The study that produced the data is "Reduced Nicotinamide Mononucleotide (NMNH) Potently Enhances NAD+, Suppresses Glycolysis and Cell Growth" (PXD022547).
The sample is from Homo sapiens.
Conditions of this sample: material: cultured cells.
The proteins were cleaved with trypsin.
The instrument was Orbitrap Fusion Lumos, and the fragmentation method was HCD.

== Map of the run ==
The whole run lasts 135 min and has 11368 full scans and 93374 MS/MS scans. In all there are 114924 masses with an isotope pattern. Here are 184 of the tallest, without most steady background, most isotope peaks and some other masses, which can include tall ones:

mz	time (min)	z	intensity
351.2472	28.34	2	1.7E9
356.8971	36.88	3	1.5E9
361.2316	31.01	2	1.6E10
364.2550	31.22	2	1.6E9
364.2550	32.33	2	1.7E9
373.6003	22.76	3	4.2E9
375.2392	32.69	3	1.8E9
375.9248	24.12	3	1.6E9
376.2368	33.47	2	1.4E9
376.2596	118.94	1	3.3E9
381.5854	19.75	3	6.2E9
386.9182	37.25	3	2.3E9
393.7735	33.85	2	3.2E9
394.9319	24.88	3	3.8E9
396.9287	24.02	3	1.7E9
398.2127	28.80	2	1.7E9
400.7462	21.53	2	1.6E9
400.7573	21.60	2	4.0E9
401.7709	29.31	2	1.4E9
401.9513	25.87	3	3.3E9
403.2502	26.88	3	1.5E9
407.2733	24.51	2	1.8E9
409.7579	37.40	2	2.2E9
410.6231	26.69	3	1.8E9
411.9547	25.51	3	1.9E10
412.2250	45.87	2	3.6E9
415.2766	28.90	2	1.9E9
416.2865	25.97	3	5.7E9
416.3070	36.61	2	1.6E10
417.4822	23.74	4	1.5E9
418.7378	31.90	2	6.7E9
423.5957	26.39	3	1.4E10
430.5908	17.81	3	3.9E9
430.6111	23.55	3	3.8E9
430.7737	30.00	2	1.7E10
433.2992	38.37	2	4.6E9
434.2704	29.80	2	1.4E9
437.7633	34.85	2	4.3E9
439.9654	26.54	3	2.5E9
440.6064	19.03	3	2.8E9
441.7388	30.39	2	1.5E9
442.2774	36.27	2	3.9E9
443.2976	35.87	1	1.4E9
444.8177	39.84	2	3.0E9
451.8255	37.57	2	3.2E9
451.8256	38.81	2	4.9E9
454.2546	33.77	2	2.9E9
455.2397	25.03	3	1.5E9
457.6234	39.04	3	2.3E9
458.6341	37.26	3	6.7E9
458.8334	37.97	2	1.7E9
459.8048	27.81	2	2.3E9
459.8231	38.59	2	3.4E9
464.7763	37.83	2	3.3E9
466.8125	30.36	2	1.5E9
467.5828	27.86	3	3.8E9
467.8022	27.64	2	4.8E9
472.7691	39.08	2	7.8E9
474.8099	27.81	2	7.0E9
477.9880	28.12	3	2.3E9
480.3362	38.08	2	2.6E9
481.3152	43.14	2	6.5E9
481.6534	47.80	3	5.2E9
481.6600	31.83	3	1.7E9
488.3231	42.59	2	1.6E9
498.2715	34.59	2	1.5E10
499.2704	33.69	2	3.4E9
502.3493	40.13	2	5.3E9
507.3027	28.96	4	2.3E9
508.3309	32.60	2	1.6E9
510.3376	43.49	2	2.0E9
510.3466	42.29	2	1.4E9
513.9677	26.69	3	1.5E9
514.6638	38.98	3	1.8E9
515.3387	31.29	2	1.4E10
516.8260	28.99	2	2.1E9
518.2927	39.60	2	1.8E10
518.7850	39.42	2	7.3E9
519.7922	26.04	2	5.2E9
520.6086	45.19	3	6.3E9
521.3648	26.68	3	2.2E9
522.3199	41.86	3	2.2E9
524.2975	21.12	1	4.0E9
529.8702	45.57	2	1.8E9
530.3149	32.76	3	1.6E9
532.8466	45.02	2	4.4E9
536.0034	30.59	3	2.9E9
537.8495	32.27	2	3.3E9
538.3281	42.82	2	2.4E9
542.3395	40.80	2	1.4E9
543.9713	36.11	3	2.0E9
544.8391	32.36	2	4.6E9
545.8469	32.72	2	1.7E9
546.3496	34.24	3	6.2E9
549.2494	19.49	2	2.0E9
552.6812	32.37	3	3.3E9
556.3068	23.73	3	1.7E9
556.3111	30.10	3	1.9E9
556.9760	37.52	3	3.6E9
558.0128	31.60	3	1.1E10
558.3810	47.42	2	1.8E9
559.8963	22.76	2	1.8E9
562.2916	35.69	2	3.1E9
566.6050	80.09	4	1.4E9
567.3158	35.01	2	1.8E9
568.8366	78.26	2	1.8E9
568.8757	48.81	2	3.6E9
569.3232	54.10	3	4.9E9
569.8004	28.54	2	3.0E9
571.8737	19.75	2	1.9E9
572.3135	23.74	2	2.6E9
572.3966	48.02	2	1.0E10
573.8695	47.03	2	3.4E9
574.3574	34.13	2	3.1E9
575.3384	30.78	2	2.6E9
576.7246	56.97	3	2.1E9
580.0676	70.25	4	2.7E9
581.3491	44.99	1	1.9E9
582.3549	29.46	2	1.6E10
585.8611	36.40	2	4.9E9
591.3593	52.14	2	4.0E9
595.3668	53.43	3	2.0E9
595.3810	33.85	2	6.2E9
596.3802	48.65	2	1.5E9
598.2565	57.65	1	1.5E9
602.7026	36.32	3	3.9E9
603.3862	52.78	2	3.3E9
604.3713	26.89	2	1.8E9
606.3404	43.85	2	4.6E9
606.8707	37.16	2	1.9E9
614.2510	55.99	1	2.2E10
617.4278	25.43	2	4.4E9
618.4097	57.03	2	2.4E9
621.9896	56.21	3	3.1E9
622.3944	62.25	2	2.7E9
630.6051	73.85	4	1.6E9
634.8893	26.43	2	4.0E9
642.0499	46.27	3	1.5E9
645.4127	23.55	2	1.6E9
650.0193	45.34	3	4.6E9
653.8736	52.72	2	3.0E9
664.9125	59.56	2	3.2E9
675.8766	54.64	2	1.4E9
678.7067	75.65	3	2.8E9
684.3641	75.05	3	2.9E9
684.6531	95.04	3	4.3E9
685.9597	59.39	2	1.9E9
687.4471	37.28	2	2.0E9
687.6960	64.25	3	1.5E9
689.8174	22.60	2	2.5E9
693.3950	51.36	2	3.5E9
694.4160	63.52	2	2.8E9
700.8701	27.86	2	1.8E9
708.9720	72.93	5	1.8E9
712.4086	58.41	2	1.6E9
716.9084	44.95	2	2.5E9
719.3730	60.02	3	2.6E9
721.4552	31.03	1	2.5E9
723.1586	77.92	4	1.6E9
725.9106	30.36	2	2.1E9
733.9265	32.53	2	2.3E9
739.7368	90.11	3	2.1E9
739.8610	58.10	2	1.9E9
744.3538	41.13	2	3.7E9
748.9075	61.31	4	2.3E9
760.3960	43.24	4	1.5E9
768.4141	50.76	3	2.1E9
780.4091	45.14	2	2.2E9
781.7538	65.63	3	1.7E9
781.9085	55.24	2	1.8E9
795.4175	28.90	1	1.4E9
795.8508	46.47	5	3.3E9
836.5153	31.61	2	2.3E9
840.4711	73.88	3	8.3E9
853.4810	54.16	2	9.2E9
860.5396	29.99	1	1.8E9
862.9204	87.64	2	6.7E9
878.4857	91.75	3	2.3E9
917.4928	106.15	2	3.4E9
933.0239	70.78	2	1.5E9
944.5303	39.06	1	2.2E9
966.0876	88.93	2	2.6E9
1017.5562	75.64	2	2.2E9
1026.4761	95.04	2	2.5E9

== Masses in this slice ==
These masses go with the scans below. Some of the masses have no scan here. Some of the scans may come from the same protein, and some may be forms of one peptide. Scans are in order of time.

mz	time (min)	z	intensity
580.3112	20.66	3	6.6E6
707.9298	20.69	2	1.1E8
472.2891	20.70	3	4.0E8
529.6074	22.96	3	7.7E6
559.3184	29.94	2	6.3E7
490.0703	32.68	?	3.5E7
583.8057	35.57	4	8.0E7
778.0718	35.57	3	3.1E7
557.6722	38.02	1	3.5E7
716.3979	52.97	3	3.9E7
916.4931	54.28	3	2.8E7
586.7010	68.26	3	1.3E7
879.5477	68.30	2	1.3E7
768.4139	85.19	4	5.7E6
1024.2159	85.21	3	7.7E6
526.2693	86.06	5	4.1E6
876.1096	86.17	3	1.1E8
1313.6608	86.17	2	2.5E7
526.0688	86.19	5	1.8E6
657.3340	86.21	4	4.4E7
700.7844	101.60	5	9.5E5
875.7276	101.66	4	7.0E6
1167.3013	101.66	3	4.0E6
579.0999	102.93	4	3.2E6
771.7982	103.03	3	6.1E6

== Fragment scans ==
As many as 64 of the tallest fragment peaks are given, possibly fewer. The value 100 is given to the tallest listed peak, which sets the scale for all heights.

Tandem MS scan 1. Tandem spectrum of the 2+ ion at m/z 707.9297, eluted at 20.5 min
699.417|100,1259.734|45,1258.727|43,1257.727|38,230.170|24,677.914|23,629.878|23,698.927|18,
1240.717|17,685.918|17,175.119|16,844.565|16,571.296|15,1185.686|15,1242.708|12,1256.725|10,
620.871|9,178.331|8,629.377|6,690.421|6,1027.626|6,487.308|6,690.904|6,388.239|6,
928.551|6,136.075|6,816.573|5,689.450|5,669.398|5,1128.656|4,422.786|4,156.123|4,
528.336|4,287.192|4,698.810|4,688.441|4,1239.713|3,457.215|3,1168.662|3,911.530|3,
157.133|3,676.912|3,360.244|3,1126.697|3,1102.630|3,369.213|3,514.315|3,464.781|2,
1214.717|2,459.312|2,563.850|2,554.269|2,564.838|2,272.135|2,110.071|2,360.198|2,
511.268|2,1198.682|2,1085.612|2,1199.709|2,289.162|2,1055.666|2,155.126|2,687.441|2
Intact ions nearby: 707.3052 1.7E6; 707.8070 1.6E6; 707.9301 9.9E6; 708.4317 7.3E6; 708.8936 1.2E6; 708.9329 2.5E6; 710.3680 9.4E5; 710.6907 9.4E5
Proposed peptides:
  (+229.16)-GTVK(+229.16)PNANR [confident]
Interpreted peaks: 175.12 [y1 +R], 289.16 [y2 +N], 360.20 [y3 +A], 571.30 [y5 +PN], 928.55 [y6 +K(+229.16)], 464.78 [y6++], 1027.63 [y7 +V], 514.32 [y7++], 1128.66 [y8 +T], 564.84 [y8++], 287.19 [b1 +(+229.16)-G], 388.24 [b2 +T], 487.31 [b3 +V], 844.57 [b4 +K(+229.16)], 422.79 [b4++], 1055.67 [b6 +PN], 528.34 [b6++], 1126.70 [b7 +A], 563.85 [b7++], 620.87 [b8++ +N], 272.14 [y2-NH3], 457.22 [y4-NH3], 554.27 [y5-NH3], 911.53 [y6-NH3], 360.24 [a2], 459.31 [a3], 816.57 [a4], 698.93 [parent-H2O++], 699.42 [parent-NH3++], 230.17 [tag ion]

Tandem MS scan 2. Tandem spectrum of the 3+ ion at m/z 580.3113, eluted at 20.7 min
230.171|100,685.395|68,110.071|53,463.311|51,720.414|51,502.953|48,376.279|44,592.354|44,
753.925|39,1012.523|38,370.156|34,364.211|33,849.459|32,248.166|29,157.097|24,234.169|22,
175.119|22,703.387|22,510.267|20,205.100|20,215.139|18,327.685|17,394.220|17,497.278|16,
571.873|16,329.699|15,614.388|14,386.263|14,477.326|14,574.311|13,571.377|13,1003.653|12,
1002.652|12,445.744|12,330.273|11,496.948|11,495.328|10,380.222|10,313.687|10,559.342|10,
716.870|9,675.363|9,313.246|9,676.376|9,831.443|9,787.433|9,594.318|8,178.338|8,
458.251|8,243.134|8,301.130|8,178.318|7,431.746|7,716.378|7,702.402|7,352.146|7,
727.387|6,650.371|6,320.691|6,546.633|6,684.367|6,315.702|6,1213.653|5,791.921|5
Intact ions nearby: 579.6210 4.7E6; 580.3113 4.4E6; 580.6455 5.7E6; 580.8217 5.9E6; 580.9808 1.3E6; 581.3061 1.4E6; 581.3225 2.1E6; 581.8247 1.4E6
Proposed peptides:
  TMHK(+229.16)YEQESK(+229.16) [confident]
Interpreted peaks: 376.28 [y1 +K(+229.16)], 463.31 [y2 +S], 592.35 [y3 +E], 720.41 [y4 +Q], 849.46 [y5 +E], 1012.52 [y6 +Y], 685.40 [y7++ +K(+229.16)], 753.93 [y8++ +H], 502.95 [y8+++], 546.63 [y9+++ +M], 370.16 [b3 +TMH], 364.21 [b4++ +K(+229.16)], 445.74 [b5++ +Y], 510.27 [b6++ +E], 702.40 [y4-H2O], 703.39 [y4-NH3], 831.44 [y5-H2O], 352.15 [b3-H2O], 205.10 [a2], 574.31 [parent-H2O+++], 495.33 [internal-HK(+229.16)], 650.37 [internal-K(+229.16)YE], 787.43 [internal-HK(+229.16)YE], 110.07 [immonium H], 230.17 [tag ion]

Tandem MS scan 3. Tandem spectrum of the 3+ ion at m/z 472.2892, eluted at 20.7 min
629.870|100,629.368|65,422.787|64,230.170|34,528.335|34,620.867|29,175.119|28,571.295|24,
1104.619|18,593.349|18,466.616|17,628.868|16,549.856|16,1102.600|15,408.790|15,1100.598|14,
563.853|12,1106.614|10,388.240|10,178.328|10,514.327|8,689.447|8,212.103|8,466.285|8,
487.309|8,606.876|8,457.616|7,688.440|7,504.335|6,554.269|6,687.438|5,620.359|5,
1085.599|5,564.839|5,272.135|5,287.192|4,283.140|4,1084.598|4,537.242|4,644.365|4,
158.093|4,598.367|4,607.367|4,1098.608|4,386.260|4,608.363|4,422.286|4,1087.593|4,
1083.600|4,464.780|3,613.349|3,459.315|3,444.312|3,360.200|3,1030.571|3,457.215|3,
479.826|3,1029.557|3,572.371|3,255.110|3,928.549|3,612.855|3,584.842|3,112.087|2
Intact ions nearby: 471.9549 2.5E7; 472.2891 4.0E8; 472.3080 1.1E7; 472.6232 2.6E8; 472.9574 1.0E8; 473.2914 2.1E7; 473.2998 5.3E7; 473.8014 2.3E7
Same neutral mass as scan 1, at another charge and at about the same time. Recurring here: that scan's b6++, b7++, y1, y3, y5, y6, y6++ and y8++.
Proposed peptides:
  (+229.16)-GTVK(+229.16)PNANR [confident]
Interpreted peaks: 175.12 [y1 +R], 360.20 [y3 +AN], 571.30 [y5 +PN], 928.55 [y6 +K(+229.16)], 464.78 [y6++], 564.84 [y8++ +TV], 287.19 [b1 +(+229.16)-G], 388.24 [b2 +T], 487.31 [b3 +V], 422.79 [b4++ +K(+229.16)], 528.34 [b6++ +PN], 563.85 [b7++ +A], 158.09 [y1-NH3], 272.14 [y2-NH3], 457.22 [y4-NH3], 554.27 [y5-NH3], 459.32 [a3], 466.29 [parent-H2O+++], 466.62 [parent-NH3+++], 283.14 [internal-PNA], 112.09 [immonium R-NH3], 230.17 [tag ion]

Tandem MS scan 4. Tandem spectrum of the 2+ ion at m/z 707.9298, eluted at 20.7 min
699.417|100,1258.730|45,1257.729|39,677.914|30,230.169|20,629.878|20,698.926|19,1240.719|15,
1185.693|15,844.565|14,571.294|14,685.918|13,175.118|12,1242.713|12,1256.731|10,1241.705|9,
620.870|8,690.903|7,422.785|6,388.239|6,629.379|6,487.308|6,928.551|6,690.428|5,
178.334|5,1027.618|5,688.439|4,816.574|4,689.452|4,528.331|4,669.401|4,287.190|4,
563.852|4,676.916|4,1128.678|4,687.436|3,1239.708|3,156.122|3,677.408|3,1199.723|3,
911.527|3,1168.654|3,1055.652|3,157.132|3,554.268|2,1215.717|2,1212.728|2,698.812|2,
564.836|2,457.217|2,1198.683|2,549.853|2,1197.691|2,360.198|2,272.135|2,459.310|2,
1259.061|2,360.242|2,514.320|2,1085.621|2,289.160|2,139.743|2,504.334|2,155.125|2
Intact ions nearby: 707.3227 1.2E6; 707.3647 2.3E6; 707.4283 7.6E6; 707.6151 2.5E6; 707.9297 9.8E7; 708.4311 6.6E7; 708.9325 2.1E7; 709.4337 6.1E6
The same precursor as scan 1 and at about the same time. Recurring here: that scan's y2, y3, y5, y6, y7, y7++, y8 and y8++.
Proposed peptides:
  (+229.16)-GTVK(+229.16)PNANR [confident]
Interpreted peaks: 175.12 [y1 +R], 289.16 [y2 +N], 360.20 [y3 +A], 571.29 [y5 +PN], 928.55 [y6 +K(+229.16)], 1027.62 [y7 +V], 514.32 [y7++], 1128.68 [y8 +T], 564.84 [y8++], 287.19 [b1 +(+229.16)-G], 388.24 [b2 +T], 487.31 [b3 +V], 844.57 [b4 +K(+229.16)], 422.79 [b4++], 1055.65 [b6 +PN], 528.33 [b6++], 563.85 [b7++ +A], 1240.72 [b8 +N], 620.87 [b8++], 272.14 [y2-NH3], 457.22 [y4-NH3], 554.27 [y5-NH3], 911.53 [y6-NH3], 360.24 [a2], 459.31 [a3], 816.57 [a4], 698.93 [parent-H2O++], 699.42 [parent-NH3++], 230.17 [tag ion]

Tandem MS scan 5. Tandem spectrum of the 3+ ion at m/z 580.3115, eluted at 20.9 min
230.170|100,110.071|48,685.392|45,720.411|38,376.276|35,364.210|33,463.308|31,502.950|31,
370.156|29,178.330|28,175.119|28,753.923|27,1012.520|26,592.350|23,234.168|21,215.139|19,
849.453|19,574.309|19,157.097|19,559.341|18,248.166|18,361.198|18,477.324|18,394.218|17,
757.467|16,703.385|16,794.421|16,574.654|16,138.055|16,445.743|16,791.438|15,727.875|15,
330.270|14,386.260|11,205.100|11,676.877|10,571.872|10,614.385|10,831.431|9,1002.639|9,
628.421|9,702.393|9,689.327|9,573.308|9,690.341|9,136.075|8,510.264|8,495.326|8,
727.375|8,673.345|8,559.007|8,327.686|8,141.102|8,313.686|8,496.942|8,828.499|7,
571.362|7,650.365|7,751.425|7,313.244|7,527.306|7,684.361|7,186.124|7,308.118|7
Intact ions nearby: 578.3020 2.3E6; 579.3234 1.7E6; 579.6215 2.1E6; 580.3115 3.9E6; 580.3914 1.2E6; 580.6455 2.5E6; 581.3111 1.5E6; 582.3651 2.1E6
Same precursor as scan 2 and at about the same time. Shared peaks include scan 2's y2, y3, y4, y5, y6, y7++, y8++ and y8+++.
Proposed peptides:
  TMHK(+229.16)YEQESK(+229.16) [confident]
Interpreted peaks: 376.28 [y1 +K(+229.16)], 463.31 [y2 +S], 592.35 [y3 +E], 720.41 [y4 +Q], 849.45 [y5 +E], 1012.52 [y6 +Y], 685.39 [y7++ +K(+229.16)], 753.92 [y8++ +H], 502.95 [y8+++], 370.16 [b3 +TMH], 364.21 [b4++ +K(+229.16)], 445.74 [b5++ +Y], 510.26 [b6++ +E], 702.39 [y4-H2O], 703.39 [y4-NH3], 676.88 [y7-NH3++], 205.10 [a2], 574.31 [parent-H2O+++], 495.33 [internal-HK(+229.16)], 110.07 [immonium H], 136.08 [immonium Y], 230.17 [tag ion]

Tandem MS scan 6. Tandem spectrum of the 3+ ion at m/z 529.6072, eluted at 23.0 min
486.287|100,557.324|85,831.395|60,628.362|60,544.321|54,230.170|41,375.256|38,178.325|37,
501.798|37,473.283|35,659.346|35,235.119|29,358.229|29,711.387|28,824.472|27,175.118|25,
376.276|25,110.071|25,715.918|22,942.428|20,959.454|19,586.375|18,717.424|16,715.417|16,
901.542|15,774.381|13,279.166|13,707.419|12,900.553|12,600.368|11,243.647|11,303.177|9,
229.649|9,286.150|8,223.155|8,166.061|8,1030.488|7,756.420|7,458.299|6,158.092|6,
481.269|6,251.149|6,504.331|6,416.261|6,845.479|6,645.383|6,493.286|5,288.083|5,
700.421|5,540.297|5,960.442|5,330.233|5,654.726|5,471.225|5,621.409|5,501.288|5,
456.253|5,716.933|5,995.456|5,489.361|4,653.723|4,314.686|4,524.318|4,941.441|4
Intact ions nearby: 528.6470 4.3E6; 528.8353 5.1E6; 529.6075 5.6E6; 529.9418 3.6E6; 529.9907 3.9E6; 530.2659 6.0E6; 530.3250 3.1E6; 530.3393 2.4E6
Proposed peptides:
  (+229.16)-QQAAQGDDAGLQR [confident]
Interpreted peaks: 175.12 [y1 +R], 303.18 [y2 +Q], 416.26 [y3 +L], 473.28 [y4 +G], 544.32 [y5 +A], 659.35 [y6 +D], 774.38 [y7 +D], 831.40 [y8 +G], 959.45 [y9 +Q], 1030.49 [y10 +A], 358.23 [b1 +(+229.16)-Q], 486.29 [b2 +Q], 557.32 [b3 +A], 628.36 [b4 +A], 756.42 [b5 +Q], 158.09 [y1-NH3], 286.15 [y2-NH3], 456.25 [y4-NH3], 941.44 [y9-H2O], 942.43 [y9-NH3], 471.23 [y9-H2O++], 540.30 [b3-NH3], 330.23 [a1], 600.37 [a4], 288.08 [internal-GDD], 230.17 [tag ion]

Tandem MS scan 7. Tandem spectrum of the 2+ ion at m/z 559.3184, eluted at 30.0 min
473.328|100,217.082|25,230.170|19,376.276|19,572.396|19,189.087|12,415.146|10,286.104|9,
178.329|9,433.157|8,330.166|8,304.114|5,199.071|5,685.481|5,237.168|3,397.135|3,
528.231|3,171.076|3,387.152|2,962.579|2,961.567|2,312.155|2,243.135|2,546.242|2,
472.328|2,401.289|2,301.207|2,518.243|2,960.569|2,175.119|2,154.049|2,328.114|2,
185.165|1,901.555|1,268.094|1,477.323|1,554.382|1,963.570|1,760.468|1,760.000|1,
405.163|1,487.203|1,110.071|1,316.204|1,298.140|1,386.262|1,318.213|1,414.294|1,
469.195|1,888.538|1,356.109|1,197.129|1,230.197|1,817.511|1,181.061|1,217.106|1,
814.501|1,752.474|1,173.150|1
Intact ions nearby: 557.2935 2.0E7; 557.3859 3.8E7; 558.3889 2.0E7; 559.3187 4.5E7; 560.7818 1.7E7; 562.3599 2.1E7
Proposed peptides:
  SESEIVPK(+229.16) [confident]
Interpreted peaks: 376.28 [y1 +K(+229.16)], 473.33 [y2 +P], 572.40 [y3 +V], 685.48 [y4 +I], 901.56 [y6 +SE], 217.08 [b2 +SE], 304.11 [b3 +S], 433.16 [b4 +E], 546.24 [b5 +I], 199.07 [b2-H2O], 286.10 [b3-H2O], 415.15 [b4-H2O], 528.23 [b5-H2O], 189.09 [a2], 405.16 [a4], 518.24 [a5], 197.13 [internal-VP], 243.14 [internal-EI], 312.16 [internal-SEI-H2O], 330.17 [internal-SEI], 230.17 [tag ion]

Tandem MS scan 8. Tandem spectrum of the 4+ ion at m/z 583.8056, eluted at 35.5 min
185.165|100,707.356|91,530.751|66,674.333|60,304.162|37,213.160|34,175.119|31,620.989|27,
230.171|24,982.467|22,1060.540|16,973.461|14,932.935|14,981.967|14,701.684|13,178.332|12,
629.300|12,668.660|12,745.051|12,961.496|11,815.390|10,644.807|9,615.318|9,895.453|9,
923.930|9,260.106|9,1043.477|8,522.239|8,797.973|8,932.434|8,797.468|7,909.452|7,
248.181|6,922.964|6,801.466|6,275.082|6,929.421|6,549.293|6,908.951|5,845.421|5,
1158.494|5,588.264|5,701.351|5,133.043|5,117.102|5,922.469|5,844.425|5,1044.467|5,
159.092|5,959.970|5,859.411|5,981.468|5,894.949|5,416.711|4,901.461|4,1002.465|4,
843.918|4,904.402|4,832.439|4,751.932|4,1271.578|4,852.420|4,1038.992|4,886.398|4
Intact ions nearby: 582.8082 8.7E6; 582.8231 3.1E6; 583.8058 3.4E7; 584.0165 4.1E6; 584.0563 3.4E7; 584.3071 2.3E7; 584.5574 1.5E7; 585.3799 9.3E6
Proposed peptides:
  VIVC(+57.02)NTK(+229.16)LDNNWGREER [confident]
Interpreted peaks: 175.12 [y1 +R], 304.16 [y2 +E], 416.71 [y6++], 530.75 [y8++ +NN], 588.26 [y9++ +D], 644.81 [y10++ +L], 549.29 [y11+++ +K(+229.16)], 620.99 [y13+++ +NT], 674.33 [y14+++ +C(+57.02)], 1060.54 [y15++ +V], 707.36 [y15+++], 745.05 [y16+++ +I], 213.16 [b2 +VI], 629.30 [y5-NH3], 929.42 [y7-NH3], 1043.48 [y8-NH3], 522.24 [y8-NH3++], 1158.49 [y9-NH3], 1271.58 [y10-NH3], 922.47 [y13-NH3++], 185.17 [a2], 260.11 [internal-VC(+57.02)], 275.08 [internal-C(+57.02)N], 133.04 [immonium C(cam)], 159.09 [immonium W], 230.17 [tag ion], 922.96 [y13-NH3++ iso1]

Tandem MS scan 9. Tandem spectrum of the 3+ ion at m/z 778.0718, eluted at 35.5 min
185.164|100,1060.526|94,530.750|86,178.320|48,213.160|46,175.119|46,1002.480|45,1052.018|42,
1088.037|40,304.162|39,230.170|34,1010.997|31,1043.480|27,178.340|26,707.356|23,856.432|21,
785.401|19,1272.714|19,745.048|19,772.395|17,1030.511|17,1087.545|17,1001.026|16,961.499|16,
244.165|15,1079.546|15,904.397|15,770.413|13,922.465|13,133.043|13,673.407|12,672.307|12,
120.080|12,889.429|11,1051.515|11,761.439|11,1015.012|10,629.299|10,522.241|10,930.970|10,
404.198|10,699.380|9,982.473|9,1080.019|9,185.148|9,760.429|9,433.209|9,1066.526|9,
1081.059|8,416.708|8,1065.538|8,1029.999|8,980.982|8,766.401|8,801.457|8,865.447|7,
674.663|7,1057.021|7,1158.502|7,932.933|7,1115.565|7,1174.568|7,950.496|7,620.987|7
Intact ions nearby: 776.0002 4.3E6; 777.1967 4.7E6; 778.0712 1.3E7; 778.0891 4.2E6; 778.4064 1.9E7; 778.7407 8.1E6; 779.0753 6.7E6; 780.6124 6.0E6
The same neutral mass as scan 8, in a different charge state and at about the same time. Recurring here: that scan's b2, y1, y2, y6++, y8++, y15++, y15+++ and y16+++.
Proposed peptides:
  VIVC(+57.02)NTK(+229.16)LDNNWGREER [confident]
Interpreted peaks: 175.12 [y1 +R], 304.16 [y2 +E], 433.21 [y3 +E], 416.71 [y6++ +WGR], 530.75 [y8++ +NN], 930.97 [y13++], 1011.00 [y14++ +C(+57.02)], 1060.53 [y15++ +V], 707.36 [y15+++], 745.05 [y16+++ +I], 213.16 [b2 +VI], 1272.71 [b9], 950.50 [b14++], 1015.01 [b15++ +E], 1079.55 [b16++ +E], 629.30 [y5-NH3], 1043.48 [y8-NH3], 522.24 [y8-NH3++], 1158.50 [y9-NH3], 865.45 [y12-NH3++], 922.47 [y13-NH3++], 1002.48 [y14-NH3++], 1051.52 [y15-H2O++], 1052.02 [y15-NH3++], 185.16 [a2], 772.40 [parent-NH3+++], 133.04 [immonium C(cam)], 230.17 [tag ion]

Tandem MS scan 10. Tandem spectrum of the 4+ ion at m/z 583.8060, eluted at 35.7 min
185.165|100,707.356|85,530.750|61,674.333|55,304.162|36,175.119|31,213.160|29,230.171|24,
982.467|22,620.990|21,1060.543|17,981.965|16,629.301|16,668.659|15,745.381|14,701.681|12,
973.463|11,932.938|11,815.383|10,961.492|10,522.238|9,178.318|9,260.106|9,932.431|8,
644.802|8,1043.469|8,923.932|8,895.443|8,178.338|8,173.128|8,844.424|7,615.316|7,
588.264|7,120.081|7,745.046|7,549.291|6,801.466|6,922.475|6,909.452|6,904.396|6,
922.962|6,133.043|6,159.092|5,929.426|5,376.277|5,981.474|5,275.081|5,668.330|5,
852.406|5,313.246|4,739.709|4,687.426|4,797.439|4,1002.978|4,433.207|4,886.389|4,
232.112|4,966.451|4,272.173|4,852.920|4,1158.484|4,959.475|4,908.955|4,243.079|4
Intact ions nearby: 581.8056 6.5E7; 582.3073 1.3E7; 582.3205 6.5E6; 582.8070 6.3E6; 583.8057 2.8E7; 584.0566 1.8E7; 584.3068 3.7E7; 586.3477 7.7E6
Same neutral mass as scan 9, at another charge and at about the same time. Recurring here: scan 9's b2, y1, y2, y3, y8++, y15+++ and y16+++.
Proposed peptides:
  VIVC(+57.02)NTK(+229.16)LDNNWGREER [confident]
Interpreted peaks: 175.12 [y1 +R], 304.16 [y2 +E], 433.21 [y3 +E], 530.75 [y8++], 588.26 [y9++ +D], 644.80 [y10++ +L], 549.29 [y11+++ +K(+229.16)], 620.99 [y13+++ +NT], 674.33 [y14+++ +C(+57.02)], 707.36 [y15+++ +V], 745.05 [y16+++ +I], 213.16 [b2 +VI], 629.30 [y5-NH3], 815.38 [y6-NH3], 929.43 [y7-NH3], 1043.47 [y8-NH3], 522.24 [y8-NH3++], 1158.48 [y9-NH3], 922.48 [y13-NH3++], 185.17 [a2], 232.11 [internal-VC(+57.02)-CO], 260.11 [internal-VC(+57.02)], 275.08 [internal-C(+57.02)N], 687.43 [internal-TK(+229.16)LD], 133.04 [immonium C(cam)], 159.09 [immonium W], 230.17 [tag ion], 745.38 [y16+++ iso1]

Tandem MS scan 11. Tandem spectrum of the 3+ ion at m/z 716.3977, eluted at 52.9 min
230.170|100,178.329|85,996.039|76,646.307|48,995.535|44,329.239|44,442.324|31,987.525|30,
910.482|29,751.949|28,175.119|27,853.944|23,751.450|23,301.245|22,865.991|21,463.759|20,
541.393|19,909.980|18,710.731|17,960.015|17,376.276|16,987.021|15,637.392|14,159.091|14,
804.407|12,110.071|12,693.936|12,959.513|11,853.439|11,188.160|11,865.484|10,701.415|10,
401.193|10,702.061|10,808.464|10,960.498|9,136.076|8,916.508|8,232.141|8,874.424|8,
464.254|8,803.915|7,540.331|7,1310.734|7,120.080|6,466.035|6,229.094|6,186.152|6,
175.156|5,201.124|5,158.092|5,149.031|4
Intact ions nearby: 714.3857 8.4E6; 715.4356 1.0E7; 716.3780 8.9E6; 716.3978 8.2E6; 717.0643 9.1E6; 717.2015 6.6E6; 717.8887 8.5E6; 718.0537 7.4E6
Proposed peptides:
  (+229.16)-VIVC(+57.02)NTK(+229.16)LDNNWGR [confident]
Interpreted peaks: 175.12 [y1 +R], 232.14 [y2 +G], 646.31 [y5 +NNW], 874.42 [y7 +LD], 803.92 [y11++], 853.44 [y12++ +V], 909.98 [y13++ +I], 329.24 [b1 +(+229.16)-V], 442.32 [b2 +I], 541.39 [b3 +V], 701.42 [b4 +C(+57.02)], 916.51 [b6 +NT], 637.39 [b7++ +K(+229.16)], 693.94 [b8++ +L], 751.45 [b9++ +D], 808.46 [b10++ +N], 865.48 [b11++ +N], 987.02 [b13++ +WG], 158.09 [y1-NH3], 401.19 [y3-NH3], 301.25 [a1], 710.73 [parent-NH3+++], 159.09 [immonium W], 230.17 [tag ion], 751.95 [b9++ iso1], 865.99 [b11++ iso1], 910.48 [y13++ iso1], 987.53 [b13++ iso1]

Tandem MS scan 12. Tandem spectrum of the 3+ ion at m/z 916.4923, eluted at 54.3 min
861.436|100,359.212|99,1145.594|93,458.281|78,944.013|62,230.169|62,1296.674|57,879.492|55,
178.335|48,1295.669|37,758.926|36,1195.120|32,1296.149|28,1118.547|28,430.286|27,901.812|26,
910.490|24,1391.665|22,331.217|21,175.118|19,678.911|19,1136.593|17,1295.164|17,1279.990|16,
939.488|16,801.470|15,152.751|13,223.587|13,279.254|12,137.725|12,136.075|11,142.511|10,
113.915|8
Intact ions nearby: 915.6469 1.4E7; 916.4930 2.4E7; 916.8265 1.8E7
Proposed peptides:
  (+229.16)-EVPTTLK(+229.16)EC(+57.02)IQEPSSVSQTR [fairly confident]
Interpreted peaks: 175.12 [y1 +R], 861.44 [y8], 1118.55 [y10 +QE], 1391.67 [y12 +C(+57.02)I], 939.49 [y14++ +K(+229.16)E], 1145.59 [y18++], 1195.12 [y19++ +V], 359.21 [b1 +(+229.16)-E], 458.28 [b2 +V], 678.91 [b8++], 758.93 [b9++ +C(+57.02)], 879.49 [b11++ +IQ], 944.01 [b12++ +E], 1136.59 [y18-H2O++], 331.22 [a1], 430.29 [a2], 910.49 [parent-H2O+++], 230.17 [tag ion]

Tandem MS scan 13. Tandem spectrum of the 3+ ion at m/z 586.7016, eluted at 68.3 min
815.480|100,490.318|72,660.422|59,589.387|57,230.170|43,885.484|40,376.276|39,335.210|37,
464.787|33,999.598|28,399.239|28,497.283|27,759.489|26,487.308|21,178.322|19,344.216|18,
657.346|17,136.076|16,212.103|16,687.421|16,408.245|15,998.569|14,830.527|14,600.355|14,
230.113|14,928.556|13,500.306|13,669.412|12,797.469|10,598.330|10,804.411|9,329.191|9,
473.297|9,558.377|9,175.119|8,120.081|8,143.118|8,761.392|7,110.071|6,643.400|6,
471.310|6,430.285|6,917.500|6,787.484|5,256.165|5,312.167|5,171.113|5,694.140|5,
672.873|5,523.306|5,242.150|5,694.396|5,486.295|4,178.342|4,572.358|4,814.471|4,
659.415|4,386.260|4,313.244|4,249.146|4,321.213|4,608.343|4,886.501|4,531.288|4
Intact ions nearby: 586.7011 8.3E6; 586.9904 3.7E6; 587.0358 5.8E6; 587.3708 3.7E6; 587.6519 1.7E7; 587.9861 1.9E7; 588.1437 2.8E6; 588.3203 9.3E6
Proposed peptides:
  (+229.16)-SLGVTQLAVAVNK(+229.16) [confident]
Interpreted peaks: 376.28 [y1 +K(+229.16)], 490.32 [y2 +N], 589.39 [y3 +V], 660.42 [y4 +A], 759.49 [y5 +V], 830.53 [y6 +A], 430.29 [b2 +(+229.16)-SL], 487.31 [b3 +G], 687.42 [b5 +VT], 815.48 [b6 +Q], 928.56 [b7 +L], 999.60 [b8 +A], 473.30 [y2-NH3], 572.36 [y3-NH3], 643.40 [y4-NH3], 669.41 [b5-H2O], 797.47 [b6-H2O], 787.48 [a6], 143.12 [internal-LG-CO], 171.11 [internal-LG], 212.10 [internal-TQ-H2O], 230.11 [internal-TQ], 242.15 [internal-QL], 230.17 [tag ion]

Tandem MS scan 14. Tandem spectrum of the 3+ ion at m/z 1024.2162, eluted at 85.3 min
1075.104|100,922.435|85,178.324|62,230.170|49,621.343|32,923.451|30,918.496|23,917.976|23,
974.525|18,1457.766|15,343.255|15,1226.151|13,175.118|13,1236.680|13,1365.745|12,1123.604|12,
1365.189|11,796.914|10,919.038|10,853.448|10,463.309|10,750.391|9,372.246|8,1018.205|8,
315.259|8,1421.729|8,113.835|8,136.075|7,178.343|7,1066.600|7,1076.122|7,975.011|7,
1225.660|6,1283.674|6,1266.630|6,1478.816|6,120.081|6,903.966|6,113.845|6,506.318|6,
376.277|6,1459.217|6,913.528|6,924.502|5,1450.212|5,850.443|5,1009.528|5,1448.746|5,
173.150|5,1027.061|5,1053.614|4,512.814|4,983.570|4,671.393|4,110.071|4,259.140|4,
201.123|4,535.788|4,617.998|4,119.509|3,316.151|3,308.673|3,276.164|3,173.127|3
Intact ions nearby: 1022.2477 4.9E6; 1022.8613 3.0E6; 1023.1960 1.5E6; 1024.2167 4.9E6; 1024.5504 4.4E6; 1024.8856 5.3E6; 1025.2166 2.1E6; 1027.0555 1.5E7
Proposed peptides:
  (+229.16)-LYDEGDPSEK(+229.16)LELVTGTNVYITR [confident]
Interpreted peaks: 175.12 [y1 +R], 276.16 [y2 +T], 1123.60 [y10], 1236.68 [y11 +L], 1365.75 [y12 +E], 1478.82 [y13 +L], 1075.10 [y17++], 1225.66 [y20++ +EGD], 343.26 [b1 +(+229.16)-L], 506.32 [b2 +Y], 621.34 [b3 +D], 750.39 [b4 +E], 922.44 [b6 +GD], 796.91 [b10++], 853.45 [b11++ +L], 917.98 [b12++ +E], 974.53 [b13++ +L], 1448.75 [b22++], 259.14 [y2-NH3], 1066.60 [y17-NH3++], 315.26 [a1], 1018.21 [parent-H2O+++], 173.13 [internal-VT-CO], 201.12 [internal-VT], 671.39 [internal-PSEK(+229.16)], 136.08 [immonium Y], 230.17 [tag ion], 1226.15 [y20++ iso1]

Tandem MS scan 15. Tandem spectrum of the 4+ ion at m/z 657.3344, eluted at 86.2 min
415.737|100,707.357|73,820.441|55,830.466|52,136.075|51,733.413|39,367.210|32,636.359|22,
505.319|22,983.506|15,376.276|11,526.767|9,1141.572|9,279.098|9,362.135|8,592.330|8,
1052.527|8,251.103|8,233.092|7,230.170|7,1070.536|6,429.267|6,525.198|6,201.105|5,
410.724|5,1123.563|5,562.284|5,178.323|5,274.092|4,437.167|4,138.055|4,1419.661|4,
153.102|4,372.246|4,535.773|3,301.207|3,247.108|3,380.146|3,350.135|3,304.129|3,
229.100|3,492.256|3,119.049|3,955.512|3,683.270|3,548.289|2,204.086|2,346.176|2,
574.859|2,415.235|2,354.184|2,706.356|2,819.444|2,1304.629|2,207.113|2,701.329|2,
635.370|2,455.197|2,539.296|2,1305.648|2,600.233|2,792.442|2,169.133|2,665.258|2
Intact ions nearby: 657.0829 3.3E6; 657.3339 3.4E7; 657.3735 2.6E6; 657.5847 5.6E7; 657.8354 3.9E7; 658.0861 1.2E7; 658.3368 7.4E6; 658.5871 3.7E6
Proposed peptides:
  (+229.16)-AAGYDLYSAYDYTIPPMEK(+229.16) [confident]
Interpreted peaks: 376.28 [y1 +K(+229.16)], 505.32 [y2 +E], 636.36 [y3 +M], 733.41 [y4 +P], 367.21 [y4++], 830.47 [y5 +P], 415.74 [y5++], 301.21 [b1 +(+229.16)-A], 372.25 [b2 +A], 429.27 [b3 +G], 592.33 [b4 +Y], 707.36 [b5 +D], 820.44 [b6 +L], 983.51 [b7 +Y], 1070.54 [b8 +S], 1141.57 [b9 +A], 1304.63 [b10 +Y], 1419.66 [b11 +D], 1052.53 [b8-H2O], 1123.56 [b9-H2O], 792.44 [a6], 955.51 [a7], 201.11 [internal-PM-CO], 229.10 [internal-PM], 233.09 [internal-YS-H2O], 251.10 [internal-YS], 279.10 [internal-YD], 350.14 [internal-AYD], 362.14 [internal-DYT-H2O], 380.15 [internal-DYT], 437.17 [internal-SAYD], 455.20 [internal-PPME], 136.08 [immonium Y], 230.17 [tag ion]

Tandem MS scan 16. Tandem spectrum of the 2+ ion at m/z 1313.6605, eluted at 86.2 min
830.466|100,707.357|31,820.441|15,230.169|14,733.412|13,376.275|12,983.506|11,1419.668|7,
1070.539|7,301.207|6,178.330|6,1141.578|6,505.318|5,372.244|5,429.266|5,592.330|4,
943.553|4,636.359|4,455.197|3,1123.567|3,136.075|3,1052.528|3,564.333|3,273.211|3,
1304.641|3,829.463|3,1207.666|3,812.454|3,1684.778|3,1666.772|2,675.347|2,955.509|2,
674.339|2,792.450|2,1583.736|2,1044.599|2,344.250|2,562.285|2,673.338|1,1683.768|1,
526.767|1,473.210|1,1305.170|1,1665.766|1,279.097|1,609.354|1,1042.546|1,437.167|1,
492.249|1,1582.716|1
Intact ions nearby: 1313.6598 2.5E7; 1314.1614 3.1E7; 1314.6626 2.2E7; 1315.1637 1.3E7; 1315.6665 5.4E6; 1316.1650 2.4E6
The same neutral mass as scan 15, at another charge and at about the same time. Recurring here: scan 15's b9, b10, b11, y1, y2, y3, y4 and y5.
Proposed peptides:
  (+229.16)-AAGYDLYSAYDYTIPPMEK(+229.16) [confident]
Interpreted peaks: 376.28 [y1 +K(+229.16)], 505.32 [y2 +E], 636.36 [y3 +M], 733.41 [y4 +P], 830.47 [y5 +P], 943.55 [y6 +I], 1044.60 [y7 +T], 1207.67 [y8 +Y], 301.21 [b1 +(+229.16)-A], 372.24 [b2 +A], 429.27 [b3 +G], 592.33 [b4 +Y], 707.36 [b5 +D], 820.44 [b6 +L], 983.51 [b7 +Y], 1070.54 [b8 +S], 1141.58 [b9 +A], 1304.64 [b10 +Y], 1419.67 [b11 +D], 1582.72 [b12 +Y], 1683.77 [b13 +T], 812.45 [y5-H2O], 1052.53 [b8-H2O], 1123.57 [b9-H2O], 1665.77 [b13-H2O], 273.21 [a1], 344.25 [a2], 564.33 [a4], 792.45 [a6], 955.51 [a7], 1042.55 [a8], 279.10 [internal-YD], 437.17 [internal-SAYD], 455.20 [internal-PPME], 136.08 [immonium Y], 230.17 [tag ion], 1666.77 [b13-H2O iso1], 1684.78 [b13 iso1]

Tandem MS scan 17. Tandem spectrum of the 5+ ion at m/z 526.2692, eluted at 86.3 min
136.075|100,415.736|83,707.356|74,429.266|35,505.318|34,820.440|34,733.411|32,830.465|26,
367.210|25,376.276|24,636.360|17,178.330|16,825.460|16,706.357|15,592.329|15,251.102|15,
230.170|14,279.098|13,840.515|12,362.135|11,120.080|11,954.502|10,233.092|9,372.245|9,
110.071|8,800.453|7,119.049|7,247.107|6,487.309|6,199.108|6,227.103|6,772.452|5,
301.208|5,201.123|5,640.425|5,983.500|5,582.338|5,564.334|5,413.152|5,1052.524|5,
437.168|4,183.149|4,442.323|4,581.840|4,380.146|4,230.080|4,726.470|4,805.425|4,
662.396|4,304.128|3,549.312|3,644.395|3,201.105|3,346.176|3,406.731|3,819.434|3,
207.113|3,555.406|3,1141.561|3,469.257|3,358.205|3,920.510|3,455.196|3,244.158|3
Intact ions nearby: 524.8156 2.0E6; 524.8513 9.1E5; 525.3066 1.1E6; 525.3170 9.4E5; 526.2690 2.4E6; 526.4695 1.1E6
Proposed peptides:
  (+229.16)-AAGYDLYSAYDYTIPPMEK(+229.16) as its M+1 isotope [confident]
Interpreted peaks: 376.28 [y1 +K(+229.16)], 505.32 [y2 +E], 636.36 [y3 +M], 733.41 [y4 +P], 367.21 [y4++], 830.47 [y5 +P], 415.74 [y5++], 301.21 [b1 +(+229.16)-A], 372.25 [b2 +A], 429.27 [b3 +G], 592.33 [b4 +Y], 707.36 [b5 +D], 820.44 [b6 +L], 983.50 [b7 +Y], 487.31 [y2-H2O], 244.16 [y2-H2O++], 358.21 [y4-H2O++], 406.73 [y5-H2O++], 1052.52 [b8-H2O], 564.33 [a4], 233.09 [internal-YS-H2O], 251.10 [internal-YS], 279.10 [internal-YD], 362.14 [internal-DYT-H2O], 380.15 [internal-DYT], 437.17 [internal-SAYD], 455.20 [internal-PPME], 136.08 [immonium Y], 230.17 [tag ion]

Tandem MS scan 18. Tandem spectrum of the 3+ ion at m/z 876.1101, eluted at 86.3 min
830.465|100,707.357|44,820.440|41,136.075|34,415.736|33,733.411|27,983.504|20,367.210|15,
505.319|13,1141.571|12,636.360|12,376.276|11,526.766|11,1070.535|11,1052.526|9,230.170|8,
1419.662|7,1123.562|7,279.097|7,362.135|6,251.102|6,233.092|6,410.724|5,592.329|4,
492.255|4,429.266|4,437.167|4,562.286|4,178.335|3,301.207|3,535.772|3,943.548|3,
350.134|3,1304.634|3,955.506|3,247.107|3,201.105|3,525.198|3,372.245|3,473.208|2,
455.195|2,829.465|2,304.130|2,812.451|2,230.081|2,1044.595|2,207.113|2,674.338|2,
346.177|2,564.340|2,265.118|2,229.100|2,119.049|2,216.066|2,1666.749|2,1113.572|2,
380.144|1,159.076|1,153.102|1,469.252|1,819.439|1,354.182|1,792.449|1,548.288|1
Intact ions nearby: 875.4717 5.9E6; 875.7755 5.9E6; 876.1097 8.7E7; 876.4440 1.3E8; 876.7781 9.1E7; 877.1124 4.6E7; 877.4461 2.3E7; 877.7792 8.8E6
Same neutral mass as scan 15, in a different charge state and at about the same time. Shared peaks include scan 15's b11, y1, y2, y3, y4, y4++, y5 and y5++.
Proposed peptides:
  (+229.16)-AAGYDLYSAYDYTIPPMEK(+229.16) [confident]
Interpreted peaks: 376.28 [y1 +K(+229.16)], 505.32 [y2 +E], 636.36 [y3 +M], 733.41 [y4 +P], 367.21 [y4++], 830.47 [y5 +P], 415.74 [y5++], 943.55 [y6 +I], 1044.60 [y7 +T], 301.21 [b1 +(+229.16)-A], 372.25 [b2 +A], 429.27 [b3 +G], 592.33 [b4 +Y], 707.36 [b5 +D], 820.44 [b6 +L], 983.50 [b7 +Y], 1070.54 [b8 +S], 1141.57 [b9 +A], 1304.63 [b10 +Y], 1419.66 [b11 +D], 812.45 [y5-H2O], 1052.53 [b8-H2O], 1123.56 [b9-H2O], 792.45 [a6], 955.51 [a7], 1113.57 [a9], 159.08 [internal-SA], 201.11 [internal-PM-CO], 229.10 [internal-PM], 233.09 [internal-YS-H2O], 247.11 [internal-YT-H2O], 251.10 [internal-YS], 265.12 [internal-YT], 279.10 [internal-YD], 350.13 [internal-AYD], 362.14 [internal-DYT-H2O], 380.14 [internal-DYT], 437.17 [internal-SAYD], 455.20 [internal-PPME], 136.08 [immonium Y], 230.17 [tag ion]

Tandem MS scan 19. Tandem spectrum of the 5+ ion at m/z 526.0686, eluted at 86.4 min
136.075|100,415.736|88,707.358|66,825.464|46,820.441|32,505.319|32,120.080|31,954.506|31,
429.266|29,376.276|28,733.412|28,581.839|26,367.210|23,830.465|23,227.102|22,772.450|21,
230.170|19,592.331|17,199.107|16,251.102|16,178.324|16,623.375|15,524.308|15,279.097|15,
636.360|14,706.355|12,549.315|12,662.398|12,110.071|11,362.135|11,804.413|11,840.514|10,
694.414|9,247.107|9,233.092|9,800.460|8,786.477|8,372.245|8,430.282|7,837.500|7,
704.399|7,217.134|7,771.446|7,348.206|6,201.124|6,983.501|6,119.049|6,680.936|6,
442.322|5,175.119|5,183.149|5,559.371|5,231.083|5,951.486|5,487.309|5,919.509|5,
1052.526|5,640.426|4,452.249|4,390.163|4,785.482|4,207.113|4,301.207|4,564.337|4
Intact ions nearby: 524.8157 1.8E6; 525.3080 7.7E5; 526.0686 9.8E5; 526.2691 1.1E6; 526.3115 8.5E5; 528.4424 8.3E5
Same neutral mass as scan 16, in a different charge state and at about the same time. Shared peaks include that scan's b5, b6, b7, y1, y2, y3, y4 and y5.
Proposed peptides:
  (+229.16)-AAGYDLYSAYDYTIPPMEK(+229.16) [confident]
Interpreted peaks: 376.28 [y1 +K(+229.16)], 505.32 [y2 +E], 636.36 [y3 +M], 733.41 [y4 +P], 367.21 [y4++], 830.47 [y5 +P], 415.74 [y5++], 301.21 [b1 +(+229.16)-A], 372.25 [b2 +A], 429.27 [b3 +G], 592.33 [b4 +Y], 707.36 [b5 +D], 820.44 [b6 +L], 983.50 [b7 +Y], 487.31 [y2-H2O], 951.49 [y14-H2O++], 1052.53 [b8-H2O], 564.34 [a4], 233.09 [internal-YS-H2O], 251.10 [internal-YS], 279.10 [internal-YD], 136.08 [immonium Y], 230.17 [tag ion]

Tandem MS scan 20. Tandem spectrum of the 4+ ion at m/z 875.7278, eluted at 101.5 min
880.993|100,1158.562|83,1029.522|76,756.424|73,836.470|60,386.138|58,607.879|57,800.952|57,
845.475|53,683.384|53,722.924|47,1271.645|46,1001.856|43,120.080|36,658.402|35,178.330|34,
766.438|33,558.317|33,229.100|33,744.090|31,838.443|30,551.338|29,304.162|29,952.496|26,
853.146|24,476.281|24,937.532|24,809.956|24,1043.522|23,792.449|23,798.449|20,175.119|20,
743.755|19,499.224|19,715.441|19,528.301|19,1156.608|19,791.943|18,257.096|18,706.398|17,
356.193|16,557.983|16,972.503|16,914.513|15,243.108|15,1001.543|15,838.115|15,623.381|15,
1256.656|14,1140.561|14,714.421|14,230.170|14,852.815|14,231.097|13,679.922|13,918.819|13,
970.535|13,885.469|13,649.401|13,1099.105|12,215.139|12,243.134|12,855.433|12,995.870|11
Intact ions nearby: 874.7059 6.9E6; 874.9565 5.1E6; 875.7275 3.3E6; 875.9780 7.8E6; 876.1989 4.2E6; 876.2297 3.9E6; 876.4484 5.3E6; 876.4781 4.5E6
Proposed peptides:
  (+229.16)-K(+229.16)ADLNTITESSAALQNLIEGSEPILEER [confident]
Interpreted peaks: 175.12 [y1 +R], 304.16 [y2 +E], 756.42 [y6], 885.47 [y7 +E], 972.50 [y8 +S], 1029.52 [y9 +G], 1158.56 [y10 +E], 1271.65 [y11 +I], 551.34 [b6++], 607.88 [b7++ +I], 658.40 [b8++ +T], 722.92 [b9++ +E], 766.44 [b10++ +S], 809.96 [b11++ +S], 845.48 [b12++ +A], 880.99 [b13++ +A], 937.53 [b14++ +L], 1140.56 [y10-H2O], 649.40 [b8-H2O++], 800.95 [b11-H2O++], 836.47 [b12-H2O++], 215.14 [internal-TI], 231.10 [internal-TE], 243.11 [internal-QN], 243.13 [internal-IE], 356.19 [internal-LQN], 230.17 [tag ion]

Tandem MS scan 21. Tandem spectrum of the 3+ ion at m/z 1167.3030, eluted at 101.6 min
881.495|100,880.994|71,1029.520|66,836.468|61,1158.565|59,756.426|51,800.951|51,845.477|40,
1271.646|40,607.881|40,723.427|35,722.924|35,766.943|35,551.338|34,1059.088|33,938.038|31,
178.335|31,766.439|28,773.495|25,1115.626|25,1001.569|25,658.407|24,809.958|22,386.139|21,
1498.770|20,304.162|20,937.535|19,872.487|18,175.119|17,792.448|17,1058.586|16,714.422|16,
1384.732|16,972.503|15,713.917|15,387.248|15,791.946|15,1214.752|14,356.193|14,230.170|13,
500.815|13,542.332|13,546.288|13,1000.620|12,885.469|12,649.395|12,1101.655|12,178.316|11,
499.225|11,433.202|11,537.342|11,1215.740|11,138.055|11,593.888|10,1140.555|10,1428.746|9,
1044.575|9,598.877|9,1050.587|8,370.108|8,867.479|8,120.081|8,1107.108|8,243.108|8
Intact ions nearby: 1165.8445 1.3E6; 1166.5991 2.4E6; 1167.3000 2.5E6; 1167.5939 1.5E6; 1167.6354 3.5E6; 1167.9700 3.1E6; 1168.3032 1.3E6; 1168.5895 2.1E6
The same neutral mass as scan 20, in a different charge state and at about the same time. Recurring here: scan 20's y1, y2, y6, y7, y8, y9, y10 and y11.
Proposed peptides:
  (+229.16)-K(+229.16)ADLNTITESSAALQNLIEGSEPILEER [confident]
Interpreted peaks: 175.12 [y1 +R], 304.16 [y2 +E], 433.20 [y3 +E], 546.29 [y4 +L], 756.43 [y6 +PI], 885.47 [y7 +E], 972.50 [y8 +S], 1029.52 [y9 +G], 1158.57 [y10 +E], 1271.65 [y11 +I], 1384.73 [y12 +L], 1498.77 [y13 +N], 773.50 [b3 +(+229.16)-K(+229.16)AD], 387.25 [b3++], 1000.62 [b5 +LN], 500.82 [b5++], 1101.66 [b6 +T], 551.34 [b6++], 1214.75 [b7 +I], 607.88 [b7++], 658.41 [b8++ +T], 722.92 [b9++ +E], 766.44 [b10++ +S], 809.96 [b11++ +S], 845.48 [b12++ +A], 880.99 [b13++ +A], 937.54 [b14++ +L], 1001.57 [b15++ +Q], 1058.59 [b16++ +N], 1140.56 [y10-H2O], 542.33 [b6-H2O++], 598.88 [b7-H2O++], 649.40 [b8-H2O++], 713.92 [b9-H2O++], 800.95 [b11-H2O++], 836.47 [b12-H2O++], 872.49 [b13-NH3++], 243.11 [internal-QN], 356.19 [internal-LQN], 230.17 [tag ion], 714.42 [b9-H2O++ iso1], 723.43 [b9++ iso1], 766.94 [b10++ iso1], 881.50 [b13++ iso1], 938.04 [b14++ iso1], 1059.09 [b16++ iso1]

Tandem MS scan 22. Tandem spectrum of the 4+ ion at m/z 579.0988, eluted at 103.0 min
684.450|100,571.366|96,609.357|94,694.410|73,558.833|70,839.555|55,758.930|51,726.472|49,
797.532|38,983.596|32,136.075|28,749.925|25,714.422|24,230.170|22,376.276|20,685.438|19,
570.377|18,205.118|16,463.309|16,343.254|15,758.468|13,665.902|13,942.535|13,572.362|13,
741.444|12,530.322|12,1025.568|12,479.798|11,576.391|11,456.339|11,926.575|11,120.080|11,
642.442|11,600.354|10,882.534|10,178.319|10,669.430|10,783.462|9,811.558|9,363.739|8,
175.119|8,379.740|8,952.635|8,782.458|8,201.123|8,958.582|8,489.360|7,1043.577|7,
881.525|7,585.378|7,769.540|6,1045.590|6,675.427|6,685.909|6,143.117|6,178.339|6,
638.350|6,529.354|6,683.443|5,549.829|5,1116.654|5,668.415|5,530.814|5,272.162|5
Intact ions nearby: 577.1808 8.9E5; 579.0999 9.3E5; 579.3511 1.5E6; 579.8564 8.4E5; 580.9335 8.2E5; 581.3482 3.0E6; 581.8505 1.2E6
Proposed peptides:
  (+229.16)-LLDLLEGLTGTSLPK(+229.16)ER [confident]
Interpreted peaks: 175.12 [y1 +R], 758.47 [y4 +PK(+229.16)E], 379.74 [y4++], 958.58 [y6 +SL], 479.80 [y6++], 530.32 [y7++ +T], 1116.65 [y8 +G], 558.83 [y8++], 609.36 [y9++ +T], 665.90 [y10++ +L], 694.41 [y11++ +G], 758.93 [y12++ +E], 343.25 [b1 +(+229.16)-L], 456.34 [b2 +L], 571.37 [b3 +D], 684.45 [b4 +L], 797.53 [b5 +L], 926.58 [b6 +E], 983.60 [b7 +G], 741.44 [y4-NH3], 549.83 [y8-H2O++], 600.35 [y9-H2O++], 749.93 [y12-H2O++], 769.54 [a5], 201.12 [internal-SL], 272.16 [internal-GLT], 230.17 [tag ion]

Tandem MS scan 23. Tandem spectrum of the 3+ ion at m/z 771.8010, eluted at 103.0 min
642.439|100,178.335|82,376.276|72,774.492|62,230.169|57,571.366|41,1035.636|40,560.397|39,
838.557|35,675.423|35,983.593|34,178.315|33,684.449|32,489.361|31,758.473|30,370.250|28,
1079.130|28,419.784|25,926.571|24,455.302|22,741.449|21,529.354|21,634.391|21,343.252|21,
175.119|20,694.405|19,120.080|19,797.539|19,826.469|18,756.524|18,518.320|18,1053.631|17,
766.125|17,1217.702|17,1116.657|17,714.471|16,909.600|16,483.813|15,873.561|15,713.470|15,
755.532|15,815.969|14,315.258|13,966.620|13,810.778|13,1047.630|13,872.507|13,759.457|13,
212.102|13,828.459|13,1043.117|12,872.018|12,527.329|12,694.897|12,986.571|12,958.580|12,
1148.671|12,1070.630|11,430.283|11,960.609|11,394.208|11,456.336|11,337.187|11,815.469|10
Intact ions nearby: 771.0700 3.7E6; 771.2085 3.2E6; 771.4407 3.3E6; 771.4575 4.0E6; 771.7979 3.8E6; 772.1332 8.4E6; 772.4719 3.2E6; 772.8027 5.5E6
Same neutral mass as scan 22, in a different charge state and at about the same time. Recurring here: that scan's b5, b6, b7, y1, y4, y6, y8 and y11++.
Proposed peptides:
  (+229.16)-LLDLLEGLTGTSLPK(+229.16)ER [confident]
Interpreted peaks: 175.12 [y1 +R], 758.47 [y4 +PK(+229.16)E], 958.58 [y6 +SL], 1116.66 [y8 +GT], 1217.70 [y9 +T], 694.41 [y11++ +GL], 815.47 [y13++ +LE], 872.02 [y14++ +L], 343.25 [b1 +(+229.16)-L], 456.34 [b2 +L], 571.37 [b3 +D], 684.45 [b4 +L], 797.54 [b5 +L], 926.57 [b6 +E], 983.59 [b7 +G], 741.45 [y4-NH3], 315.26 [a1], 766.13 [parent-NH3+++], 230.17 [tag ion], 815.97 [y13++ iso1]

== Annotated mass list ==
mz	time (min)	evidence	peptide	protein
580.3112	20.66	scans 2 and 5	TMHK(+229.16)YEQESK(+229.16)	HBS1L
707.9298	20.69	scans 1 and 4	(+229.16)-GTVK(+229.16)PNANR	LGALS3
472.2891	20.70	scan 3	(+229.16)-GTVK(+229.16)PNANR	LGALS3
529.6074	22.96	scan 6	(+229.16)-QQAAQGDDAGLQR	UTRN
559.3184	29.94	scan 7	SESEIVPK(+229.16)	HBS1L
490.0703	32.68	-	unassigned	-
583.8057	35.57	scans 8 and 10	VIVC(+57.02)NTK(+229.16)LDNNWGREER	LGALS3
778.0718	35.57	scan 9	VIVC(+57.02)NTK(+229.16)LDNNWGREER	LGALS3
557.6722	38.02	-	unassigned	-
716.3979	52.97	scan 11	(+229.16)-VIVC(+57.02)NTK(+229.16)LDNNWGR	LGALS3
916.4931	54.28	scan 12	(+229.16)-EVPTTLK(+229.16)EC(+57.02)IQEPSSVSQTR	UTRN
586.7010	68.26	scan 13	(+229.16)-SLGVTQLAVAVNK(+229.16)	HBS1L
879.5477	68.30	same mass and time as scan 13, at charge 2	(+229.16)-SLGVTQLAVAVNK(+229.16)	HBS1L
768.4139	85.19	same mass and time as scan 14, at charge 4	(+229.16)-LYDEGDPSEK(+229.16)LELVTGTNVYITR	NACC1
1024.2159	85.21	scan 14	(+229.16)-LYDEGDPSEK(+229.16)LELVTGTNVYITR	NACC1
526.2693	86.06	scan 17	(+229.16)-AAGYDLYSAYDYTIPPMEK(+229.16) as its M+1 isotope	DUT
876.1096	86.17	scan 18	(+229.16)-AAGYDLYSAYDYTIPPMEK(+229.16)	DUT
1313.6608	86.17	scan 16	(+229.16)-AAGYDLYSAYDYTIPPMEK(+229.16)	DUT
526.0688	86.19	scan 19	(+229.16)-AAGYDLYSAYDYTIPPMEK(+229.16)	DUT
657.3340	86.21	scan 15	(+229.16)-AAGYDLYSAYDYTIPPMEK(+229.16)	DUT
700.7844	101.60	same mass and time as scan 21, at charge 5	(+229.16)-K(+229.16)ADLNTITESSAALQNLIEGSEPILEER	UTRN
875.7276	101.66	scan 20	(+229.16)-K(+229.16)ADLNTITESSAALQNLIEGSEPILEER	UTRN
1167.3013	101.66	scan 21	(+229.16)-K(+229.16)ADLNTITESSAALQNLIEGSEPILEER	UTRN
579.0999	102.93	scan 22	(+229.16)-LLDLLEGLTGTSLPK(+229.16)ER	UTRN
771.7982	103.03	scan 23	(+229.16)-LLDLLEGLTGTSLPK(+229.16)ER	UTRN

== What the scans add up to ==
- Scans 1, 3, 4, 8, 9, 10 and 11: 3 peptides of Galectin-3 (LGALS3, P17931). These scans cover residues 136-144 and 170-186 of its 250 residues.
- Scans 2, 5, 7 and 13: 3 peptides of HBS1-like protein (HBS1L, Q9Y450). These scans cover residues 154-161, 291-300 and 395-407 of its 684 residues.
- Scans 6, 12, 20, 21, 22 and 23: 4 peptides of Utrophin (UTRN, P46939). These scans cover residues 66-82, 1042-1054, 1598-1625 and 2177-2196 of its 3433 residues.